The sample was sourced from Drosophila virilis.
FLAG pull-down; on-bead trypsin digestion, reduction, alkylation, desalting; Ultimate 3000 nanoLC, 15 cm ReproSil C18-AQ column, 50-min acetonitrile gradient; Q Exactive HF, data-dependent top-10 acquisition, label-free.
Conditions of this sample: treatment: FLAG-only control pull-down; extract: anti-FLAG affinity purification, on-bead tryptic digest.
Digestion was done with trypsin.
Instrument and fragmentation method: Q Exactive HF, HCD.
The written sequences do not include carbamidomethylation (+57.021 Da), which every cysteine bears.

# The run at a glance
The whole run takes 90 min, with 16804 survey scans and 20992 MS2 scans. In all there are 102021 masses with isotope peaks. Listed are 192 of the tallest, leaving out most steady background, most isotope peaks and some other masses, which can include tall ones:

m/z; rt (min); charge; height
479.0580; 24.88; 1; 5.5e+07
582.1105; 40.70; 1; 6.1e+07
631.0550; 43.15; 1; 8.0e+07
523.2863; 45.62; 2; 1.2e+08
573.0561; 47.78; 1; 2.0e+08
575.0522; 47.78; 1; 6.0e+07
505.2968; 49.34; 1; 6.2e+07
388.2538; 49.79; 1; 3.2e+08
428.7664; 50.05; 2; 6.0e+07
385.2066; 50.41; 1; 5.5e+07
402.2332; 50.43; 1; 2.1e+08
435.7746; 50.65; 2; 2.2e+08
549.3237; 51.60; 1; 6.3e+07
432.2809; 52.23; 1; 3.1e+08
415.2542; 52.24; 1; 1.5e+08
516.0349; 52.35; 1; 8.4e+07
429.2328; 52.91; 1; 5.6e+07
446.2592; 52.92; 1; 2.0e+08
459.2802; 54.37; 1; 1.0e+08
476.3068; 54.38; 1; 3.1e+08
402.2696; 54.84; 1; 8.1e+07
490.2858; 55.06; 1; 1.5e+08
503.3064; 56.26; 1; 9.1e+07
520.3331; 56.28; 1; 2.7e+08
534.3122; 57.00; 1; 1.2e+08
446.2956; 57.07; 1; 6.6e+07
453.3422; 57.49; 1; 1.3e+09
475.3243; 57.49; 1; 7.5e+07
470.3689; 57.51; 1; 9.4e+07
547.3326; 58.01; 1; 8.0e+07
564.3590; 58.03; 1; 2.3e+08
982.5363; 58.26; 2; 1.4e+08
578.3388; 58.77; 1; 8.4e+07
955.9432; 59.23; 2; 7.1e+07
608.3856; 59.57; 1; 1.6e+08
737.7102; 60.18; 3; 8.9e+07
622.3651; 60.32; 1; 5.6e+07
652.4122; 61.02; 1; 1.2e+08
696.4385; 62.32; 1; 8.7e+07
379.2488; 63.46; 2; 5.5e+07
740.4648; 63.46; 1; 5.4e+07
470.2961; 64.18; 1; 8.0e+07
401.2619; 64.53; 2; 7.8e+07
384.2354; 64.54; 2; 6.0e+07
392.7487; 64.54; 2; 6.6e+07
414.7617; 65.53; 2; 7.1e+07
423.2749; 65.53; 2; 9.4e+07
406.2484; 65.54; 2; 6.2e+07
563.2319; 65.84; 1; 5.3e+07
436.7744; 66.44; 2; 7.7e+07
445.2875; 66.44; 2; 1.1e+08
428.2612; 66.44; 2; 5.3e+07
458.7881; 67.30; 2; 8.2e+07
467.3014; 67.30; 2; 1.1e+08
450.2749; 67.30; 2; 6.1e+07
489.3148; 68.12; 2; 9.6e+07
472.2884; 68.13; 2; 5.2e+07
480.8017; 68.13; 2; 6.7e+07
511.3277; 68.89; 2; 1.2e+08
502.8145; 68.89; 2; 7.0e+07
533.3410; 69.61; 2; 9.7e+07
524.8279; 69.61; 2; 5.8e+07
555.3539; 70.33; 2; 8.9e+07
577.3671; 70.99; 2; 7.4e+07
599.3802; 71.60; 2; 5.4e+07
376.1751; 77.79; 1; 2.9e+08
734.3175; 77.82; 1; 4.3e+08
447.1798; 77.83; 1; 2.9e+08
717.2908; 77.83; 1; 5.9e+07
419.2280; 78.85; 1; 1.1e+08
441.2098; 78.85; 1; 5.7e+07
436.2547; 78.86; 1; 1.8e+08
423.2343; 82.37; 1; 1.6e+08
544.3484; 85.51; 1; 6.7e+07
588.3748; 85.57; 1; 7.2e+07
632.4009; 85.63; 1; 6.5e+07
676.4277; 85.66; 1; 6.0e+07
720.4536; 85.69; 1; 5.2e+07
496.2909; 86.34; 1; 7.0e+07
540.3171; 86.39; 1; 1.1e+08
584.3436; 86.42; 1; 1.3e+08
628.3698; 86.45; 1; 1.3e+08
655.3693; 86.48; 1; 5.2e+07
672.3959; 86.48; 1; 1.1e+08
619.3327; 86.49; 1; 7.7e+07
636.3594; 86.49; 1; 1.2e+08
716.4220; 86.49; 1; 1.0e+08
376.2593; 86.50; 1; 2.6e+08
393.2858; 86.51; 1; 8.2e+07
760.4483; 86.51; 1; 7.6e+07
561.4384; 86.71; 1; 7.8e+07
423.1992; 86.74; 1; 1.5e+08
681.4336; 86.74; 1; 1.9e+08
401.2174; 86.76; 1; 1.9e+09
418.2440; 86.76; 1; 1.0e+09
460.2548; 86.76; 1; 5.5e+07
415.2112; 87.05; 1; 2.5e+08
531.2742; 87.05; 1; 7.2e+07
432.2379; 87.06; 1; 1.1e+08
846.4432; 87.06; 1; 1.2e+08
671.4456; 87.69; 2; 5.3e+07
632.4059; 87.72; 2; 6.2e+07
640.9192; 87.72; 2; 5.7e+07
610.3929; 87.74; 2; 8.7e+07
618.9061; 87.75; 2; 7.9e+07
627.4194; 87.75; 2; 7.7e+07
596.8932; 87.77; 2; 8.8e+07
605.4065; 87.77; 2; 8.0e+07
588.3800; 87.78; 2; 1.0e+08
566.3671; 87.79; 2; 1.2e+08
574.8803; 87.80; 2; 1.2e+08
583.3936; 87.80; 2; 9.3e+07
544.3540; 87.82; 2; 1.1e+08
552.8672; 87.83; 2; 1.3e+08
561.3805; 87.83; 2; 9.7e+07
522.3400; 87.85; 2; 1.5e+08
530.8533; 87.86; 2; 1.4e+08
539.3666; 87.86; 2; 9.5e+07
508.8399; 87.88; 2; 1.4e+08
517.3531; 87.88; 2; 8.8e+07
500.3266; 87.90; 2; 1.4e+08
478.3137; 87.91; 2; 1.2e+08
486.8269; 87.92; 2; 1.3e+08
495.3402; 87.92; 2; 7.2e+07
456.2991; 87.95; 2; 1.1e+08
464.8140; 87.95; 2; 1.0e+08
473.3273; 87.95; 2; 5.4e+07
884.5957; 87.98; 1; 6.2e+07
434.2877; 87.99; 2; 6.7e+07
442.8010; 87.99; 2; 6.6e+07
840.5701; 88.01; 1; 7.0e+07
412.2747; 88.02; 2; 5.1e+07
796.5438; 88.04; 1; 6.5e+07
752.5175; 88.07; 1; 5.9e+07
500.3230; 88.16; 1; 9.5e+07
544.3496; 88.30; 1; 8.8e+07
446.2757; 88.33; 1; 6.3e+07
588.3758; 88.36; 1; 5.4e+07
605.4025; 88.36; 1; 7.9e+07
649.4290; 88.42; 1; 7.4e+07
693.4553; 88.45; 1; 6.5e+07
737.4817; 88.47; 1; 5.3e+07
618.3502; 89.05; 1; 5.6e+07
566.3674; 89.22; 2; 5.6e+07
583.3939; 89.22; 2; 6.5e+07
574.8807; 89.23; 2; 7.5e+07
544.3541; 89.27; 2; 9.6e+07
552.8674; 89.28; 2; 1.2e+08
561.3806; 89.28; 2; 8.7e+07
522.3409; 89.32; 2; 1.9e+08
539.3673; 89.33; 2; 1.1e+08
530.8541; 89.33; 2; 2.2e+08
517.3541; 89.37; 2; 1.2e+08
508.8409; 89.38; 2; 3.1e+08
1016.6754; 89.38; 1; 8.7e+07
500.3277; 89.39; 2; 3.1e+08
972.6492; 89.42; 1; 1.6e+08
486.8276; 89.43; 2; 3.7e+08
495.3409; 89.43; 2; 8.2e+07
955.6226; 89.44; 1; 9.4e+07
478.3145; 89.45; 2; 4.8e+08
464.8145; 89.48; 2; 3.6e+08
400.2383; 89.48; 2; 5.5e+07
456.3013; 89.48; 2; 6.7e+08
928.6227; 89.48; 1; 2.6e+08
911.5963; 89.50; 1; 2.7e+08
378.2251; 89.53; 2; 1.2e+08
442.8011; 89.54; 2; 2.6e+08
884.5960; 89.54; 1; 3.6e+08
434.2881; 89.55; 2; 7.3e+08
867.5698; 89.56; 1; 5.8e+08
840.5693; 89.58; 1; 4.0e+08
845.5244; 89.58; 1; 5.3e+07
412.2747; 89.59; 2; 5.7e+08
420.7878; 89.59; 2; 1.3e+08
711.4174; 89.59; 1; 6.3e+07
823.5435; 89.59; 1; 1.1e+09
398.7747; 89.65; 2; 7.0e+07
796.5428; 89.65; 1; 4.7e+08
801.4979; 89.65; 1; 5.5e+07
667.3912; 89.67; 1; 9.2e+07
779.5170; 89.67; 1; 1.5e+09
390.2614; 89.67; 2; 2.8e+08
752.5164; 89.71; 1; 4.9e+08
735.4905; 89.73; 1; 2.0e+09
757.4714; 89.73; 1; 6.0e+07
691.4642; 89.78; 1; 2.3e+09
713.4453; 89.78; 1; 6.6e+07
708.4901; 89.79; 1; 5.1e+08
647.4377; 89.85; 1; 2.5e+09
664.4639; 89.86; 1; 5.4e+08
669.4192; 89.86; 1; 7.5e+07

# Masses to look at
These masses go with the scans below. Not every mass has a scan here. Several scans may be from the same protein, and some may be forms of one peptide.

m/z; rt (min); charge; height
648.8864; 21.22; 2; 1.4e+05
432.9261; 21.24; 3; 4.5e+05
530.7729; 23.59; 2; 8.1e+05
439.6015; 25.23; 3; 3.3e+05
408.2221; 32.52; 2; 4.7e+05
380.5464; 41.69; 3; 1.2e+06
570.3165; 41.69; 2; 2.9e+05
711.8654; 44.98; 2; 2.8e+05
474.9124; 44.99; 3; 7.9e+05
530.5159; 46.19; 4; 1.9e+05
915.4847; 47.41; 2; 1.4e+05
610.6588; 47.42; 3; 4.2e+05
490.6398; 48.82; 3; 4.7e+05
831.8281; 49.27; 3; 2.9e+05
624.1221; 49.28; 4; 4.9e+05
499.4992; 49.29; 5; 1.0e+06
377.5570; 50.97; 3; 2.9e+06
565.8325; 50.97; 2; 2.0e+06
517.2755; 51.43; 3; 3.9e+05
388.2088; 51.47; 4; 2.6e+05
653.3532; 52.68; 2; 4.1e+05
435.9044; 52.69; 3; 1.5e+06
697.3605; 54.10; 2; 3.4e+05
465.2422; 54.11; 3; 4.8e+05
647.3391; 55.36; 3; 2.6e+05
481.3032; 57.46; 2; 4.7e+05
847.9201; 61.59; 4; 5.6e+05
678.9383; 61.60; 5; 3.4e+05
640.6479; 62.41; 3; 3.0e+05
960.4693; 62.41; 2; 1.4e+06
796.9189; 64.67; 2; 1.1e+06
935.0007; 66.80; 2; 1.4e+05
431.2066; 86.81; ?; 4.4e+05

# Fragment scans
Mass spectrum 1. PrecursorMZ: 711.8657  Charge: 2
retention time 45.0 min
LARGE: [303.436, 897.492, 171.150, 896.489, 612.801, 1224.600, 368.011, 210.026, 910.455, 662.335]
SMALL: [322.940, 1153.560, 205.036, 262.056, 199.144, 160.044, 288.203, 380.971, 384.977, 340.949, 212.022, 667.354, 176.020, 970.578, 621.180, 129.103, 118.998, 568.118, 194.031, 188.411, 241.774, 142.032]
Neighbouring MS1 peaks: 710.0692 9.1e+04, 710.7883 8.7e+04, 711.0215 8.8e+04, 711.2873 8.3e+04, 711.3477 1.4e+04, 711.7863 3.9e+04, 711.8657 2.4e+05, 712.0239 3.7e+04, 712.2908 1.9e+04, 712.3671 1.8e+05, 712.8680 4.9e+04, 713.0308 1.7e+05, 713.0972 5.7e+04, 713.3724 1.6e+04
Best match: VVANEKDSYELR
Confidence: 0.99
From: Large ribosomal subunit protein eL22 (Dvir\GJ14723, B4MER5)
Explained peaks:
* 288.203 = y2
* 667.354 = y5
* 910.455 = y7
* 1153.560 = y9
* 1224.600 = y10
* 612.801 = y10^2
* 662.335 = y11^2
* 199.144 = b2
* 171.150 = a2

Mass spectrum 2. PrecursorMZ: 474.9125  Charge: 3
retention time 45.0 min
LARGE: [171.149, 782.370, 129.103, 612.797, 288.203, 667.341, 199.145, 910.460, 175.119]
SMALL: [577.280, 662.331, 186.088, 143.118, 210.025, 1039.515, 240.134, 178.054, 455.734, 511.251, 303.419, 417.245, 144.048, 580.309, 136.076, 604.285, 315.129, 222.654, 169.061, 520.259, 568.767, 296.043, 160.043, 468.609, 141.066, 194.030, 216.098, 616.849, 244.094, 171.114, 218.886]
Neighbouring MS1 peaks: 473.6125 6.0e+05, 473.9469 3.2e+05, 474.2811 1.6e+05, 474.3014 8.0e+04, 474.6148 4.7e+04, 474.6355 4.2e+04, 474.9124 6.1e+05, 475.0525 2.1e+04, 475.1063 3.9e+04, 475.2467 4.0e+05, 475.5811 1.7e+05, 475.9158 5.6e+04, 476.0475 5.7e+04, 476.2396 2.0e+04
Same neutral mass as scan 1, at another charge and at about the same time. The peaks in common include that scan's b2, y2, y5, y7, y10^2 and y11^2.
Best match: VVANEKDSYELR
Confidence: 0.99
From: Large ribosomal subunit protein eL22 (Dvir\GJ14723, B4MER5)
Explained peaks:
* 175.119 = y1
* 288.203 = y2
* 417.245 = y3
* 580.309 = y4
* 667.341 = y5
* 782.370 = y6
* 910.460 = y7
* 455.734 = y7^2
* 1039.515 = y8
* 520.259 = y8^2
* 577.280 = y9^2
* 612.797 = y10^2
* 662.331 = y11^2
* 199.145 = b2
* 511.251 = y8-H2O^2
* 568.767 = y9-NH3^2
* 604.285 = y10-NH3^2
* 171.149 = a2
* 143.118 = internal VA-CO
* 171.114 = internal VA
* 186.088 = internal AN
* 216.098 = internal NE-CO
* 244.094 = internal NE
* 315.129 = internal ANE
* 136.076 = Y immonium

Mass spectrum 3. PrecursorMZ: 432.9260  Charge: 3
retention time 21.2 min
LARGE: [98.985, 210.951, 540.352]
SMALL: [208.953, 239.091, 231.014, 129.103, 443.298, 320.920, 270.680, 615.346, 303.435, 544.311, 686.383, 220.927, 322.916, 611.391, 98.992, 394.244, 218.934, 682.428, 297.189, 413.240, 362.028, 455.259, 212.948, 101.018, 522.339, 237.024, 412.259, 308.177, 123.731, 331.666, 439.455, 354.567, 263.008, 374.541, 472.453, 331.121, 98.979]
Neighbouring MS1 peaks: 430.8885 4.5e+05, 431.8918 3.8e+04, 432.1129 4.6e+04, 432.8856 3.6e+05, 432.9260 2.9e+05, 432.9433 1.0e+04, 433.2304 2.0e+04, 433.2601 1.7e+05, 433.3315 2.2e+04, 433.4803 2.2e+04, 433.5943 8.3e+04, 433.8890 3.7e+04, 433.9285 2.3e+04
Best match: KAATTAAAAPPAKK
Confidence: 0.90
From: Large ribosomal subunit protein eL22 (Dvir\GJ14723, B4MER5)
Explained peaks:
* 443.298 = y4
* 540.352 = y5
* 270.680 = y5^2
* 611.391 = y6
* 682.428 = y7
* 544.311 = b6
* 615.346 = b7
* 308.177 = b7^2
* 686.383 = b8
* 129.103 = y1-H2O
* 455.259 = b5-H2O
* 394.244 = internal PPAK

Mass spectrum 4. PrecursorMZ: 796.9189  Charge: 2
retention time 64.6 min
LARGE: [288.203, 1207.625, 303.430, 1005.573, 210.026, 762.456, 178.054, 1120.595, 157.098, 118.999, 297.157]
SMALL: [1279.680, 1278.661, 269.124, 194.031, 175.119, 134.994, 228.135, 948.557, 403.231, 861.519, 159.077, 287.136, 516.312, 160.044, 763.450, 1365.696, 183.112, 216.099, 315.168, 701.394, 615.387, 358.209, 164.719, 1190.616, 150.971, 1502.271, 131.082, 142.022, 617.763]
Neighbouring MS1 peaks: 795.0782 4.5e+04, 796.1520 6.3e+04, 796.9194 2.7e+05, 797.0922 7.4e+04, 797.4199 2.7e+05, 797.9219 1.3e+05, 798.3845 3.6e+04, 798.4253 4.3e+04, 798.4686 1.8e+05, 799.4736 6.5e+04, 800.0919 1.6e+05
Best match: VGASASDGSVFVLDLR
Confidence: 0.99
From: F-box-like/WD repeat-containing protein ebi (Dvir\GJ17774, B4LTL0)
Explained peaks:
* 175.119 = y1
* 288.203 = y2
* 403.231 = y3
* 516.312 = y4
* 615.387 = y5
* 762.456 = y6
* 861.519 = y7
* 948.557 = y8
* 1005.573 = y9
* 1120.595 = y10
* 1207.625 = y11
* 1278.661 = y12
* 1365.696 = y13
* 157.098 = b2
* 228.135 = b3
* 315.168 = b4
* 1190.616 = b13
* 297.157 = b4-H2O
* 131.082 = internal AS-CO
* 159.077 = internal AS
* 216.099 = internal GAS
* 287.136 = internal GASA

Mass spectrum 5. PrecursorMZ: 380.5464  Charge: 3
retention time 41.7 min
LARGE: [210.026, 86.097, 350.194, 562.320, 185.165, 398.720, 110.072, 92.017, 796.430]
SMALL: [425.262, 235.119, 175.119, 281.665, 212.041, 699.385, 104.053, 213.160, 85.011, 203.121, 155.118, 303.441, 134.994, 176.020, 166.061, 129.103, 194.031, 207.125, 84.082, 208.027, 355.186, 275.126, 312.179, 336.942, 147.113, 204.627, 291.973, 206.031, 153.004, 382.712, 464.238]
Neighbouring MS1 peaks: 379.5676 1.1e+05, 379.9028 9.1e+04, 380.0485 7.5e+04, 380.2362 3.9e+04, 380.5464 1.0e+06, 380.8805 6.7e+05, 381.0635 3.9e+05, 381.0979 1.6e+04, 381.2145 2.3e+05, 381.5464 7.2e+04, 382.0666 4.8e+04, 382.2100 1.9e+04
Best match: LVMPHHLHR
Confidence: 0.99
From: SHSP domain-containing protein (Dvir\GJ13835, B4LGS9)
Explained peaks:
* 175.119 = y1
* 312.179 = y2
* 425.262 = y3
* 562.320 = y4
* 281.665 = y4^2
* 699.385 = y5
* 350.194 = y5^2
* 796.430 = y6
* 398.720 = y6^2
* 464.238 = y7^2
* 213.160 = b2
* 185.165 = a2
* 207.125 = internal PH-CO
* 235.119 = internal PH
* 275.126 = internal HH
* 86.097 = L/I immonium
* 104.053 = M immonium
* 110.072 = H immonium

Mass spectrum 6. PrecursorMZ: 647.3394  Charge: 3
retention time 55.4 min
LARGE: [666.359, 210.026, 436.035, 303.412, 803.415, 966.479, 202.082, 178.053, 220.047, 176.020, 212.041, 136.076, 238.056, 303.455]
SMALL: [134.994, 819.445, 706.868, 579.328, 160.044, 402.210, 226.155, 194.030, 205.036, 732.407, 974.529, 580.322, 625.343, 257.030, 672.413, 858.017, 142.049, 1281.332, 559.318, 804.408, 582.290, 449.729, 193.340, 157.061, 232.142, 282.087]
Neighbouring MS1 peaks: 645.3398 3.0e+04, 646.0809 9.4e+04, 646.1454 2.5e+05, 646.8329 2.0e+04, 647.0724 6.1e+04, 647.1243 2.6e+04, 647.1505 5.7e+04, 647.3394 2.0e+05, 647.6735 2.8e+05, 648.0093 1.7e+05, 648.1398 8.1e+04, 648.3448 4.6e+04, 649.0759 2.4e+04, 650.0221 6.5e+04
Best match: SNTPKYGLIYHSSFIGR
Confidence: 0.99
From: Nucleolar protein 56 (Dvir\GJ22835, B4LXU2)
Explained peaks:
* 232.142 = y2
* 579.328 = y5
* 666.359 = y6
* 803.415 = y7
* 402.210 = y7^2
* 966.479 = y8
* 625.343 = y11^2
* 706.868 = y12^2
* 819.445 = y14^2
* 202.082 = b2
* 974.529 = b9
* 136.076 = Y immonium

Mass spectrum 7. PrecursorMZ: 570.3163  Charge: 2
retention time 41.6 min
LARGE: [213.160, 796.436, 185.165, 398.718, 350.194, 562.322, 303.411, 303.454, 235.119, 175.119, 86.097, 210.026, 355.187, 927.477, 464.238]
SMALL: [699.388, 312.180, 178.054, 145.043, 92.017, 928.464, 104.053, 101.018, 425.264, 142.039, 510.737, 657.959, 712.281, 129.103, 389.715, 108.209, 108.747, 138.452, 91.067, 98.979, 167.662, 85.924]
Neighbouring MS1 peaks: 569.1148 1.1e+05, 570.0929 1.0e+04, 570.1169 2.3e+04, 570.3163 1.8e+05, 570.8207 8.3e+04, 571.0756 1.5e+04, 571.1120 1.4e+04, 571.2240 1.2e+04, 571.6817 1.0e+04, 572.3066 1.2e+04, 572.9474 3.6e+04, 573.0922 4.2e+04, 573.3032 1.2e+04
The same neutral mass as scan 5, at another charge and at about the same time. The peaks in common include scan 5's y2, y3, y4, y5, y5^2, y6, y6^2 and y7^2.
Best match: LVMPHHLHR
Confidence: 0.99
From: SHSP domain-containing protein (Dvir\GJ13835, B4LGS9)
Explained peaks:
* 175.119 = y1
* 312.180 = y2
* 425.264 = y3
* 562.322 = y4
* 699.388 = y5
* 350.194 = y5^2
* 796.436 = y6
* 398.718 = y6^2
* 927.477 = y7
* 464.238 = y7^2
* 213.160 = b2
* 185.165 = a2
* 235.119 = internal PH
* 86.097 = L/I immonium
* 104.053 = M immonium

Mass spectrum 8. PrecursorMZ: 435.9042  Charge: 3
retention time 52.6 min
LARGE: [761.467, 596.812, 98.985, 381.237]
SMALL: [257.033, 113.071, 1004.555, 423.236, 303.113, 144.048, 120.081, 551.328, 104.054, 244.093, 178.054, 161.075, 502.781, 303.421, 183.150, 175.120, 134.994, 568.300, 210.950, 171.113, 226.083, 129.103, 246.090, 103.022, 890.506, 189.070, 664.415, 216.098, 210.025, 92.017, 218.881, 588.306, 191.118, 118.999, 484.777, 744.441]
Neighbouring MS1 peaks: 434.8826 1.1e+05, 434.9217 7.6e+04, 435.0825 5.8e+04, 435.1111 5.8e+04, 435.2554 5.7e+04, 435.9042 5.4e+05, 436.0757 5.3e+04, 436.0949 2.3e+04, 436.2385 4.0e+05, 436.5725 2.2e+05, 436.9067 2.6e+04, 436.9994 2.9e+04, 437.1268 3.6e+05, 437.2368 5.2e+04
Best match: LGMNEPIKTFR
Confidence: 0.99
From: F-box-like/WD repeat-containing protein ebi (Dvir\GJ17774, B4LTL0)
Explained peaks:
* 175.120 = y1
* 423.236 = y3
* 551.328 = y4
* 664.415 = y5
* 761.467 = y6
* 381.237 = y6^2
* 890.506 = y7
* 1004.555 = y8
* 502.781 = y8^2
* 568.300 = y9^2
* 596.812 = y10^2
* 171.113 = b2
* 744.441 = y6-NH3
* 161.075 = internal GM-CO
* 189.070 = internal GM
* 216.098 = internal NE-CO
* 226.083 = internal NE-H2O
* 244.093 = internal NE
* 246.090 = internal MN
* 303.113 = internal GMN
* 104.054 = M immonium
* 120.081 = F immonium

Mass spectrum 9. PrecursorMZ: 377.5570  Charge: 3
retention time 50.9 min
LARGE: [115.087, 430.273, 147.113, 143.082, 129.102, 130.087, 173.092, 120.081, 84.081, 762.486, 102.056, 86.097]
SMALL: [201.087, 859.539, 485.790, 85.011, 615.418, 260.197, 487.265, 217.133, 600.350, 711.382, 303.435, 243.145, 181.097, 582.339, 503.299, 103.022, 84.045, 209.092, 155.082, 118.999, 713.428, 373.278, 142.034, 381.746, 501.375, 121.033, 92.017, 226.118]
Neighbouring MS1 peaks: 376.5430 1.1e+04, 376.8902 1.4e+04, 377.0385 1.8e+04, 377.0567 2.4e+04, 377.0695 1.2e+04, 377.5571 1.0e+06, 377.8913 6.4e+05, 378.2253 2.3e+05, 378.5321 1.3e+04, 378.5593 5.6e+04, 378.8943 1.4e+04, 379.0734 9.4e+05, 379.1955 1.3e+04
Best match: AAEPFNKIIK
Confidence: 0.99
From: Large ribosomal subunit protein uL13 (Dvir\GJ11043, B4M520)
Explained peaks:
* 147.113 = y1
* 260.197 = y2
* 373.278 = y3
* 501.375 = y4
* 615.418 = y5
* 762.486 = y6
* 381.746 = y6^2
* 859.539 = y7
* 430.273 = y7^2
* 143.082 = b2
* 129.102 = y1-H2O
* 130.087 = y1-NH3
* 485.790 = y8-H2O^2
* 115.087 = a2
* 173.092 = internal AE-CO
* 201.087 = internal AE
* 243.145 = internal NK
* 487.265 = internal PFNK
* 503.299 = internal FNKI
* 600.350 = internal PFNKI
* 84.045 = E-H2O immonium
* 84.081 = K-NH3 immonium
* 86.097 = L/I immonium
* 102.056 = E immonium
* 120.081 = F immonium

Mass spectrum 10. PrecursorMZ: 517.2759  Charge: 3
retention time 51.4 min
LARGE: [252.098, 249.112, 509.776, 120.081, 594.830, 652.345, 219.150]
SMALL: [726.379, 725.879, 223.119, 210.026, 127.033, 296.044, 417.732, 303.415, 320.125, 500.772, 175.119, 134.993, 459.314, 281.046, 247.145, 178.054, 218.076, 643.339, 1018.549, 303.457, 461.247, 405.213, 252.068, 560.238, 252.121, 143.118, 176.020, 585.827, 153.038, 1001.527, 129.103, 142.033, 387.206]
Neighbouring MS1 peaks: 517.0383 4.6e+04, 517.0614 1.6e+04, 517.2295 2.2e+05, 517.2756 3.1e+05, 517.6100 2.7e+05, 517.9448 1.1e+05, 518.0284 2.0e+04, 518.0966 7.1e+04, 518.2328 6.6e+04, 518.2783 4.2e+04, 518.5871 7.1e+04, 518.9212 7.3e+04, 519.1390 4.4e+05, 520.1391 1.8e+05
Best match: VFDGIPSPYDKRR
Confidence: 0.99
From: Large ribosomal subunit protein uL13 (Dvir\GJ11043, B4M520)
Explained peaks:
* 175.119 = y1
* 459.314 = y3
* 417.732 = y6^2
* 461.247 = y7^2
* 1018.549 = y8
* 509.776 = y8^2
* 594.830 = y10^2
* 652.345 = y11^2
* 725.879 = y12^2
* 247.145 = b2
* 1001.527 = y8-NH3
* 500.772 = y8-H2O^2
* 585.827 = y10-H2O^2
* 643.339 = y11-H2O^2
* 219.150 = a2
* 320.125 = internal FDG
* 560.238 = internal PSPYD
* 120.081 = F immonium
* 726.379 = y12^2 13C

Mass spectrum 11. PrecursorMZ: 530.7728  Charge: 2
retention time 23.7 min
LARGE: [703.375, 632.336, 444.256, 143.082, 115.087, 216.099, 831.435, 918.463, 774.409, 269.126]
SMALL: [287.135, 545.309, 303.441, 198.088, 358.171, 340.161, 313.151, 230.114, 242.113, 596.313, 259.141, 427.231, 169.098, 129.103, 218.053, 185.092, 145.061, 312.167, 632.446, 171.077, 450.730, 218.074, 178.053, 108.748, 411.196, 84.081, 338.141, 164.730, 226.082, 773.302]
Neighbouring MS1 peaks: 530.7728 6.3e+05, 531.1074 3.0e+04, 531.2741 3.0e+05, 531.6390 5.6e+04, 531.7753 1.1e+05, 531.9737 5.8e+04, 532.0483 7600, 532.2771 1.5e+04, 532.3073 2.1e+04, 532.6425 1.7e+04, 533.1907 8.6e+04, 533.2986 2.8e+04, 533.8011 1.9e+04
Best match: AASGAASTPATR
Confidence: 0.99
From: F-box-like/WD repeat-containing protein ebi (Dvir\GJ17774, B4LTL0)
Explained peaks:
* 444.256 = y4
* 545.309 = y5
* 632.336 = y6
* 703.375 = y7
* 774.409 = y8
* 831.435 = y9
* 918.463 = y10
* 143.082 = b2
* 230.114 = b3
* 287.135 = b4
* 358.171 = b5
* 259.141 = y2-NH3
* 427.231 = y4-NH3
* 450.730 = y10-H2O^2
* 269.126 = b4-H2O
* 340.161 = b5-H2O
* 411.196 = b6-H2O
* 115.087 = a2
* 145.061 = internal SG
* 169.098 = internal PA
* 198.088 = internal ASG-H2O
* 216.099 = internal ASG

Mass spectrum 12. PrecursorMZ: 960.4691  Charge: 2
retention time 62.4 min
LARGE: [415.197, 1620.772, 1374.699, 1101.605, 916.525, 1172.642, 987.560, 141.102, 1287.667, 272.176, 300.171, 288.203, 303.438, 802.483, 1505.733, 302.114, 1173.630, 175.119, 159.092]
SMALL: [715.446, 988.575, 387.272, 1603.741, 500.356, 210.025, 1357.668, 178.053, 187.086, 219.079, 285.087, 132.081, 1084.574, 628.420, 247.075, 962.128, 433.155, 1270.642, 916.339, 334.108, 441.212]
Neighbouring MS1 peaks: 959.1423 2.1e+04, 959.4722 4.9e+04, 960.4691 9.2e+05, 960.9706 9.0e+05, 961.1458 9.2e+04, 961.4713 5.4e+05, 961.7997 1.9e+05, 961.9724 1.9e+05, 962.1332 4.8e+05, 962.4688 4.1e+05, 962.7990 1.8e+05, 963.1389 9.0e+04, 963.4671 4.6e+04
Best match: IWDMSDANANSSQLVLR
Confidence: 0.99
From: F-box-like/WD repeat-containing protein ebi (Dvir\GJ17774, B4LTL0)
Explained peaks:
* 175.119 = y1
* 288.203 = y2
* 387.272 = y3
* 500.356 = y4
* 628.420 = y5
* 715.446 = y6
* 802.483 = y7
* 916.525 = y8
* 987.560 = y9
* 1101.605 = y10
* 1172.642 = y11
* 1287.667 = y12
* 1374.699 = y13
* 1505.733 = y14
* 1620.772 = y15
* 300.171 = b2
* 415.197 = b3
* 1084.574 = y10-NH3
* 1270.642 = y12-NH3
* 1357.668 = y13-NH3
* 1603.741 = y15-NH3
* 916.339 = b8-NH3
* 272.176 = a2
* 219.079 = internal MS
* 247.075 = internal DM
* 302.114 = internal WD
* 334.108 = internal DMS
* 433.155 = internal WDM
* 159.092 = W immonium

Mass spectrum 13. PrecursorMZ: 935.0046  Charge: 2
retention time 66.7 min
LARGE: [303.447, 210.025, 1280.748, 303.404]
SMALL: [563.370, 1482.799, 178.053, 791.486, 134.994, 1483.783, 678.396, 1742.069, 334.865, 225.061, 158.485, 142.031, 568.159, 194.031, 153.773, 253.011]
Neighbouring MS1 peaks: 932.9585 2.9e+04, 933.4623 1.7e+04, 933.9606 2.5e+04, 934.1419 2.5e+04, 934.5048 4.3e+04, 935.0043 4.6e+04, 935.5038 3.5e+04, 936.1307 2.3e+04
Best match: VGASASDGSVFVLDLRKF as its M+1 isotope
Confidence: 0.90
From: F-box-like/WD repeat-containing protein ebi (Dvir\GJ17774, B4LTL0)
Explained peaks:
* 563.370 = y4
* 678.396 = y5
* 791.486 = y6
* 1280.748 = y11
* 1482.799 = y13

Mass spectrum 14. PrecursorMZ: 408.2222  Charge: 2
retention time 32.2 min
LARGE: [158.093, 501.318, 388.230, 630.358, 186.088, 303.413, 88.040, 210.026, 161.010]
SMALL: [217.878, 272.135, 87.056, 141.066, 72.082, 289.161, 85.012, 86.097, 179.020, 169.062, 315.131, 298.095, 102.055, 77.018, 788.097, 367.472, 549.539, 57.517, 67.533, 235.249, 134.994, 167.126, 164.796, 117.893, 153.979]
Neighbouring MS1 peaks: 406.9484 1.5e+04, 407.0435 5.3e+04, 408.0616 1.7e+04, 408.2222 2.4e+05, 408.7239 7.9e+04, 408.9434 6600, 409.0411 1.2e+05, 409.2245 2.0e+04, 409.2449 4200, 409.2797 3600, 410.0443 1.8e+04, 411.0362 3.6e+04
Best match: ANELNVR
Confidence: 0.30
Other possibilities: other - 0.70
From: Acylphosphatase-like domain-containing protein (Dvir\GJ19854, B4LT92), if the peptide is right
Explained peaks:
* 388.230 = y3
* 501.318 = y4
* 630.358 = y5
* 186.088 = b2
* 315.131 = b3
* 169.062 = b2-NH3
* 158.093 = a2
* 72.082 = V immonium
* 86.097 = L/I immonium
* 87.056 = N immonium
* 102.055 = E immonium

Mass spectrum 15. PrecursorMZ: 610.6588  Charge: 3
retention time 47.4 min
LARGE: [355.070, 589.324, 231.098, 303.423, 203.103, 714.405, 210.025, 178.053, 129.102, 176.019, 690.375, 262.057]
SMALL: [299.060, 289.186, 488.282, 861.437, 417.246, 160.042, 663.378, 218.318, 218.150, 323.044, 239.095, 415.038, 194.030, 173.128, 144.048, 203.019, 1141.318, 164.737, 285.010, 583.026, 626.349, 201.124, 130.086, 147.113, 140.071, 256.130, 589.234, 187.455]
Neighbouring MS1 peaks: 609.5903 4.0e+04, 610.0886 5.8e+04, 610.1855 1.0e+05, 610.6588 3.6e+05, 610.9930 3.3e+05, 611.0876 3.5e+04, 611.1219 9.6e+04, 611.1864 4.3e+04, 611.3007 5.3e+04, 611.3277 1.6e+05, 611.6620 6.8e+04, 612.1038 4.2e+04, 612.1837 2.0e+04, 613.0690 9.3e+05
Best match: TEIKIEPGTGNTTAGAAAK
Confidence: 0.99
From: F-box-like/WD repeat-containing protein ebi (Dvir\GJ17774, B4LTL0)
Explained peaks:
* 147.113 = y1
* 218.150 = y2
* 289.186 = y3
* 417.246 = y5
* 488.282 = y6
* 589.324 = y7
* 690.375 = y8
* 861.437 = y10
* 231.098 = b2
* 714.405 = b6
* 129.102 = y1-H2O
* 130.086 = y1-NH3
* 201.124 = y2-NH3
* 203.103 = a2
* 256.130 = internal PGT

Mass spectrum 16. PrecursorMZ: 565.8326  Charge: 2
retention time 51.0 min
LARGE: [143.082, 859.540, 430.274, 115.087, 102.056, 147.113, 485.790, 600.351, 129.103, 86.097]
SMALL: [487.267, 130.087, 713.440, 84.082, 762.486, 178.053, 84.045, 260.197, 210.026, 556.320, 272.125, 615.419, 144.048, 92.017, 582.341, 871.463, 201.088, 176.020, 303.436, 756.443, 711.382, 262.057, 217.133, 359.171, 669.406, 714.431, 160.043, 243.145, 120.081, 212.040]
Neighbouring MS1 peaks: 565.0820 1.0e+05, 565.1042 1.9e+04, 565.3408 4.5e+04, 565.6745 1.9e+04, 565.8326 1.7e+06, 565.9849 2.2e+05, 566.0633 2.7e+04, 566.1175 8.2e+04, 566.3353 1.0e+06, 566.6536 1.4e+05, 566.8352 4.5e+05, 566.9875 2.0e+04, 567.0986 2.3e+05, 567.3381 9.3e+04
Same neutral mass as scan 9, in a different charge state and at about the same time. Shared peaks include that scan's b2, y1, y2, y5, y6, y7 and y7^2.
Best match: AAEPFNKIIK
Confidence: 0.99
From: Large ribosomal subunit protein uL13 (Dvir\GJ11043, B4M520)
Explained peaks:
* 147.113 = y1
* 260.197 = y2
* 615.419 = y5
* 762.486 = y6
* 859.540 = y7
* 430.274 = y7^2
* 143.082 = b2
* 272.125 = b3
* 871.463 = b8
* 129.103 = y1-H2O
* 130.087 = y1-NH3
* 485.790 = y8-H2O^2
* 115.087 = a2
* 201.088 = internal AE
* 243.145 = internal NK
* 359.171 = internal PFN
* 487.267 = internal PFNK
* 600.351 = internal PFNKI
* 713.440 = internal PFNKII
* 84.045 = E-H2O immonium
* 84.082 = K-NH3 immonium
* 86.097 = L/I immonium
* 102.056 = E immonium
* 120.081 = F immonium

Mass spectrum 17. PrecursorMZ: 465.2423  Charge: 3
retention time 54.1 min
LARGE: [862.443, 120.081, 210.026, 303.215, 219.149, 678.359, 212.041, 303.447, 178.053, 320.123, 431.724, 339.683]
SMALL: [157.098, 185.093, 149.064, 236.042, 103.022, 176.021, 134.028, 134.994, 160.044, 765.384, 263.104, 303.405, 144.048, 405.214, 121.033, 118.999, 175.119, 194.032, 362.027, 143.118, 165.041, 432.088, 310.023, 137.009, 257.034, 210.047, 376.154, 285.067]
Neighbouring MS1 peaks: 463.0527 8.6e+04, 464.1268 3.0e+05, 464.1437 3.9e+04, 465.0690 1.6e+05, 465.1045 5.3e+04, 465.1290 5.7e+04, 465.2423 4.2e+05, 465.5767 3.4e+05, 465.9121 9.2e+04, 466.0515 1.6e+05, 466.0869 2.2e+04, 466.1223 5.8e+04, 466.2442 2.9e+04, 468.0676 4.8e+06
Against scan 10, this peptide measures about 156.10 Da lighter. Shared peaks include that scan's y1. Moved by the same mass, divided by the ion's charge: scan 10's y3 to 303.215 (y2 here), y6^2 to 339.683 (y5^2 here), y8 to 862.443 (y7 here), y8^2 to 431.724 (y7^2 here).
Best match: VFDGIPSPYDKR
Confidence: 0.90
From: Large ribosomal subunit protein uL13 (Dvir\GJ11043, B4M520)
Explained peaks:
* 175.119 = y1
* 303.215 = y2
* 678.359 = y5
* 339.683 = y5^2
* 765.384 = y6
* 862.443 = y7
* 431.724 = y7^2
* 219.149 = a2
* 157.098 = internal PS-CO
* 185.093 = internal PS
* 263.104 = internal FD
* 320.123 = internal FDG
* 120.081 = F immonium

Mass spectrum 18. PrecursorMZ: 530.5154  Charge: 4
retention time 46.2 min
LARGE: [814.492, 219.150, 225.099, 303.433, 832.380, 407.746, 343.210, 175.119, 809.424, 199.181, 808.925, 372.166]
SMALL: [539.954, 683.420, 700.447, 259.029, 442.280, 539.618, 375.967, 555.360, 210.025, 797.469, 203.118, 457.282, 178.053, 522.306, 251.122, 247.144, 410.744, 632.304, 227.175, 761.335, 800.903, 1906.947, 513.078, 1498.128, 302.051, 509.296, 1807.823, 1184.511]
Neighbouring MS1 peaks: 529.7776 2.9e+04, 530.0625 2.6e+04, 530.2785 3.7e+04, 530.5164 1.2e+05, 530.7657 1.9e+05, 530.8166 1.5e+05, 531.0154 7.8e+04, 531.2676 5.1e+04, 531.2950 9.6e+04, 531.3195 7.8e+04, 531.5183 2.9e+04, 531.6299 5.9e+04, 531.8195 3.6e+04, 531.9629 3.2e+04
Best match: SHFMPYERNHHQLVPAR
Confidence: 0.99
From: SHSP domain-containing protein (Dvir\GJ13835, B4LGS9)
Explained peaks:
* 175.119 = y1
* 343.210 = y3
* 442.280 = y4
* 555.360 = y5
* 683.420 = y6
* 410.744 = y7^2
* 808.925 = y13^2
* 539.618 = y13^3
* 225.099 = b2
* 372.166 = b3
* 539.954 = y13^3 13C
* 809.424 = y13^2 13C

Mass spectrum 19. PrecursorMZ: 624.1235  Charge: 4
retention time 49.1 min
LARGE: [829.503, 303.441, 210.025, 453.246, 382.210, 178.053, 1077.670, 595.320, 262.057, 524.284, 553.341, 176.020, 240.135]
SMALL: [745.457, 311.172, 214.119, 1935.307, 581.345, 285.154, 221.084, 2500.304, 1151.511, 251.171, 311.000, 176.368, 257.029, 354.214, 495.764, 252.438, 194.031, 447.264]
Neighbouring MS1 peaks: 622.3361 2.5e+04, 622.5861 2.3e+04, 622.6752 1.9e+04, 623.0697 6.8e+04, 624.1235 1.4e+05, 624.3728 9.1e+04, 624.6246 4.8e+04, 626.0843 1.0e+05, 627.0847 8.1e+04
Best match: APAAAAAAAAVPAAAAAKPAAKPAVAKPK
Confidence: 0.90
From: Large ribosomal subunit protein eL22 (Dvir\GJ14723, B4MER5)
Explained peaks:
* 1077.670 = y11
* 829.503 = y18^2
* 553.341 = y18^3
* 240.135 = b3
* 311.172 = b4
* 382.210 = b5
* 453.246 = b6
* 524.284 = b7
* 595.320 = b8
* 354.214 = a5
* 214.119 = internal AAA
* 285.154 = internal AAAA

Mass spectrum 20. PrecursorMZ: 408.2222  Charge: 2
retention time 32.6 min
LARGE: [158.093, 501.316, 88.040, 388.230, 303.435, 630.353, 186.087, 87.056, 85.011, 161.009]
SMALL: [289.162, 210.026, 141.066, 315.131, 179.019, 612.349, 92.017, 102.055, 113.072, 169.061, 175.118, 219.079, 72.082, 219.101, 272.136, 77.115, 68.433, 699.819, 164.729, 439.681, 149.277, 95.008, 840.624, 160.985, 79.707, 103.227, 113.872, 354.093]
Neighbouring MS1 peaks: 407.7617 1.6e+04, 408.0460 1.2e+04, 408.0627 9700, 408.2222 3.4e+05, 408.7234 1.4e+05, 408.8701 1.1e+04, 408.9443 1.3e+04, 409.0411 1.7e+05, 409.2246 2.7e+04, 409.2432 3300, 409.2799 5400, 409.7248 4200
Best match: ANELNVR
Confidence: 0.50
Other possibilities: other - 0.50
From: Acylphosphatase-like domain-containing protein (Dvir\GJ19854, B4LT92), if the peptide is right
Explained peaks:
* 175.118 = y1
* 388.230 = y3
* 501.316 = y4
* 630.353 = y5
* 186.087 = b2
* 315.131 = b3
* 612.349 = y5-H2O
* 169.061 = b2-NH3
* 158.093 = a2
* 72.082 = V immonium
* 87.056 = N immonium
* 102.055 = E immonium

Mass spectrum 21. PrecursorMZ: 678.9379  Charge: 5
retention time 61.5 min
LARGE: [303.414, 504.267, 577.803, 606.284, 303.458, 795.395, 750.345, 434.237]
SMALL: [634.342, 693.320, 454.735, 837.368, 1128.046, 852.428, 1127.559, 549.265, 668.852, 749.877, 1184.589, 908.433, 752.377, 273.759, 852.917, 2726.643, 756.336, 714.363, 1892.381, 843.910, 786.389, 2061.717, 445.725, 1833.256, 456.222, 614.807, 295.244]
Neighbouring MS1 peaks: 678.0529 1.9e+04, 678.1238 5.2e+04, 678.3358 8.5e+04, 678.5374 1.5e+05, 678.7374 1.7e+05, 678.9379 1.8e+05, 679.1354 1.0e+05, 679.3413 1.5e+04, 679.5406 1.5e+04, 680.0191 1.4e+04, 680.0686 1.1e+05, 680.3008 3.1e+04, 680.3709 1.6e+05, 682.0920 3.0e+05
Best match: VLRGHESEVFICAWNPSRDLLASGSGDSTAR as its M+3 isotope
Confidence: 0.65
Other possibilities: VLRGHESEVFICAWN[Deamidated]PSRDLLASGSGDSTAR as its M+2 isotope - 0.30
From: F-box-like/WD repeat-containing protein ebi (Dvir\GJ17774, B4LTL0)
Explained peaks for the leading candidate:
* 434.237 = y4
* 549.265 = y5
* 606.284 = y6
* 693.320 = y7
* 750.345 = y8
* 837.368 = y9
* 795.395 = y16^2
* 852.428 = y17^2
* 454.735 = b8^2
* 504.267 = b9^2
* 577.803 = b10^2
* 634.342 = b11^2
* 714.363 = b12^2
* 749.877 = b13^2
* 1127.559 = b19^2
* 786.389 = y16-H2O^2
* 843.910 = y17-NH3^2
* 445.725 = b8-H2O^2
* 456.222 = internal PSRD

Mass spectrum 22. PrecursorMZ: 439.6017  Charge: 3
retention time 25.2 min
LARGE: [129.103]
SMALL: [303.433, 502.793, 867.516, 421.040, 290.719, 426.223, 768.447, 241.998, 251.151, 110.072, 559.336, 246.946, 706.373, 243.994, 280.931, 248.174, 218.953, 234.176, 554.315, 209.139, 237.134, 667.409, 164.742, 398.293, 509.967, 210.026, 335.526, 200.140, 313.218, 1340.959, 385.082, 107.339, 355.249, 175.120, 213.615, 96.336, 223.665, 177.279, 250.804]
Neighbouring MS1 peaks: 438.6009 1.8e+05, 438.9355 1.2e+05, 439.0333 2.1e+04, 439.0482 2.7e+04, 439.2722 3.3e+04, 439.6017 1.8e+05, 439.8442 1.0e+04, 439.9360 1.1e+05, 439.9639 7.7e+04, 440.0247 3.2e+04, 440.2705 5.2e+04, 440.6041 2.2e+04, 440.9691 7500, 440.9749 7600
Best match: AKLHVTLKHNR
Confidence: 0.99
From: Large ribosomal subunit protein uL13 (Dvir\GJ11043, B4M520)
Explained peaks:
* 175.120 = y1
* 426.223 = y3
* 213.615 = y3^2
* 554.315 = y4
* 667.409 = y5
* 768.447 = y6
* 867.516 = y7
* 502.793 = y8^2
* 559.336 = y9^2
* 200.140 = b2
* 110.072 = H immonium

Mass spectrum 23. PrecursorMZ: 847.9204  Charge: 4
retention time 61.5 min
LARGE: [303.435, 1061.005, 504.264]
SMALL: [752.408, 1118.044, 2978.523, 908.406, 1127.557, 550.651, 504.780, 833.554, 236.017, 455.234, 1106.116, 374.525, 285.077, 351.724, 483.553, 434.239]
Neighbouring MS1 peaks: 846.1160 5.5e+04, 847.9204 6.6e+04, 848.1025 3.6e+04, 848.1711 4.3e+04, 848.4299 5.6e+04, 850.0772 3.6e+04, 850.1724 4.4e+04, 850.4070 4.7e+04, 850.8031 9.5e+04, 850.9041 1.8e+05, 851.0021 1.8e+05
Best match: VLRGHESEVFICAWNPSRDLLASGSGDSTAR as its M+1 isotope
Confidence: 0.60
Other possibilities: other - 0.40
From: F-box-like/WD repeat-containing protein ebi (Dvir\GJ17774, B4LTL0), if the peptide is right
Explained peaks:
* 434.239 = y4
* 908.406 = y10
* 1061.005 = y20^2
* 504.264 = b9^2
* 1127.557 = b19^2

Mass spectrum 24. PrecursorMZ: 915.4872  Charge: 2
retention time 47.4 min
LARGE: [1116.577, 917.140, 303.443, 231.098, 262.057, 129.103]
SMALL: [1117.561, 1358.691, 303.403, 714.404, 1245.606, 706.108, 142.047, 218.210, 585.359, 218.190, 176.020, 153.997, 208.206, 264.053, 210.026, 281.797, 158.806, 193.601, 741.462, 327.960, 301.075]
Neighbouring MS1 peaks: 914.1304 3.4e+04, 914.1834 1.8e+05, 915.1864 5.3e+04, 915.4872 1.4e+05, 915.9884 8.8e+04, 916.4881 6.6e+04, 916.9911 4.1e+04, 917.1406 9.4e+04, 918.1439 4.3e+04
Best match: TEIKIEPGTGNTTAGAAAK
Confidence: 0.60
Other possibilities: other - 0.40
From: F-box-like/WD repeat-containing protein ebi (Dvir\GJ17774, B4LTL0), if the peptide is right
Explained peaks:
* 1116.577 = y13
* 1245.606 = y14
* 1358.691 = y15
* 231.098 = b2
* 585.359 = b5
* 714.404 = b6
* 129.103 = y1-H2O

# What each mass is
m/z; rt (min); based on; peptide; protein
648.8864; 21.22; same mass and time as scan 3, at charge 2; KAATTAAAAPPAKK; Large ribosomal subunit protein eL22 (B4MER5)
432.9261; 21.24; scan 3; KAATTAAAAPPAKK; Large ribosomal subunit protein eL22 (B4MER5)
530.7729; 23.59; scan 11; AASGAASTPATR; F-box-like/WD repeat-containing protein ebi (B4LTL0)
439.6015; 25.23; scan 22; AKLHVTLKHNR; Large ribosomal subunit protein uL13 (B4M520)
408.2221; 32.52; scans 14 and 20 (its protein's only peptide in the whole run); ANELNVR (uncertain); Acylphosphatase-like domain-containing protein (B4LT92), if the peptide is right (rests on one peptide)
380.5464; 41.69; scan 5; LVMPHHLHR; SHSP domain-containing protein (B4LGS9)
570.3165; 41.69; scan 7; LVMPHHLHR; SHSP domain-containing protein (B4LGS9)
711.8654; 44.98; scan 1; VVANEKDSYELR; Large ribosomal subunit protein eL22 (B4MER5)
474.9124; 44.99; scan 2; VVANEKDSYELR; Large ribosomal subunit protein eL22 (B4MER5)
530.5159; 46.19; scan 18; SHFMPYERNHHQLVPAR; SHSP domain-containing protein (B4LGS9)
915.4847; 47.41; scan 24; TEIKIEPGTGNTTAGAAAK (uncertain); F-box-like/WD repeat-containing protein ebi (B4LTL0), if the peptide is right
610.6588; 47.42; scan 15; TEIKIEPGTGNTTAGAAAK; F-box-like/WD repeat-containing protein ebi (B4LTL0)
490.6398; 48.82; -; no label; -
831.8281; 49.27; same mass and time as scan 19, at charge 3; APAAAAAAAAVPAAAAAKPAAKPAVAKPK; Large ribosomal subunit protein eL22 (B4MER5)
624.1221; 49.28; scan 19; APAAAAAAAAVPAAAAAKPAAKPAVAKPK; Large ribosomal subunit protein eL22 (B4MER5)
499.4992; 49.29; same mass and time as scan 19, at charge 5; APAAAAAAAAVPAAAAAKPAAKPAVAKPK; Large ribosomal subunit protein eL22 (B4MER5)
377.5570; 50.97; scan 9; AAEPFNKIIK; Large ribosomal subunit protein uL13 (B4M520)
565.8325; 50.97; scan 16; AAEPFNKIIK; Large ribosomal subunit protein uL13 (B4M520)
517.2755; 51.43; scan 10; VFDGIPSPYDKRR; Large ribosomal subunit protein uL13 (B4M520)
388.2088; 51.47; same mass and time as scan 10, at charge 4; VFDGIPSPYDKRR; Large ribosomal subunit protein uL13 (B4M520)
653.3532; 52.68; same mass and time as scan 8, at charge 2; LGMNEPIKTFR; F-box-like/WD repeat-containing protein ebi (B4LTL0)
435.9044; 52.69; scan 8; LGMNEPIKTFR; F-box-like/WD repeat-containing protein ebi (B4LTL0)
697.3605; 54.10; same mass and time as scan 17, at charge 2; VFDGIPSPYDKR; Large ribosomal subunit protein uL13 (B4M520)
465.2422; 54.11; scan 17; VFDGIPSPYDKR; Large ribosomal subunit protein uL13 (B4M520)
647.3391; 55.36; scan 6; SNTPKYGLIYHSSFIGR; Nucleolar protein 56 (B4LXU2)
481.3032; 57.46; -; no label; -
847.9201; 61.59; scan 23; VLRGHESEVFICAWNPSRDLLASGSGDSTAR as its M+1 isotope (uncertain); F-box-like/WD repeat-containing protein ebi (B4LTL0), if the peptide is right
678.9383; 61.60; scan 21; VLRGHESEVFICAWNPSRDLLASGSGDSTAR as its M+3 isotope (uncertain); F-box-like/WD repeat-containing protein ebi (B4LTL0)
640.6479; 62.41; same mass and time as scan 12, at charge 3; IWDMSDANANSSQLVLR; F-box-like/WD repeat-containing protein ebi (B4LTL0)
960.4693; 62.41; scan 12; IWDMSDANANSSQLVLR; F-box-like/WD repeat-containing protein ebi (B4LTL0)
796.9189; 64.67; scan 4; VGASASDGSVFVLDLR; F-box-like/WD repeat-containing protein ebi (B4LTL0)
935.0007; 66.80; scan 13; VGASASDGSVFVLDLRKF as its M+1 isotope; F-box-like/WD repeat-containing protein ebi (B4LTL0)
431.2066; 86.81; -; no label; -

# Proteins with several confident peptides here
- Scans 1, 2, 3 and 19: 3 peptides of Large ribosomal subunit protein eL22 (Dvir\GJ14723, B4MER5). These scans cover residues 110-123, 132-160 and 273-284 of its 299 residues.
- Scans 4, 8, 11, 12, 13, 15 and 21: 7 peptides of F-box-like/WD repeat-containing protein ebi (Dvir\GJ17774, B4LTL0). These scans cover residues 121-139, 289-300, 360-407, 531-541 and 693-710 of its 710 residues. Scans 23 and 24 may belong here too.
- Scans 5, 7 and 18: 2 peptides of SHSP domain-containing protein (Dvir\GJ13835, B4LGS9). These scans cover residues 43-51 and 54-70 of its 211 residues.
- Scans 9, 10, 16, 17 and 22: 4 peptides of Large ribosomal subunit protein uL13 (Dvir\GJ11043, B4M520). These scans cover residues 106-118, 164-174 and 190-199 of its 205 residues.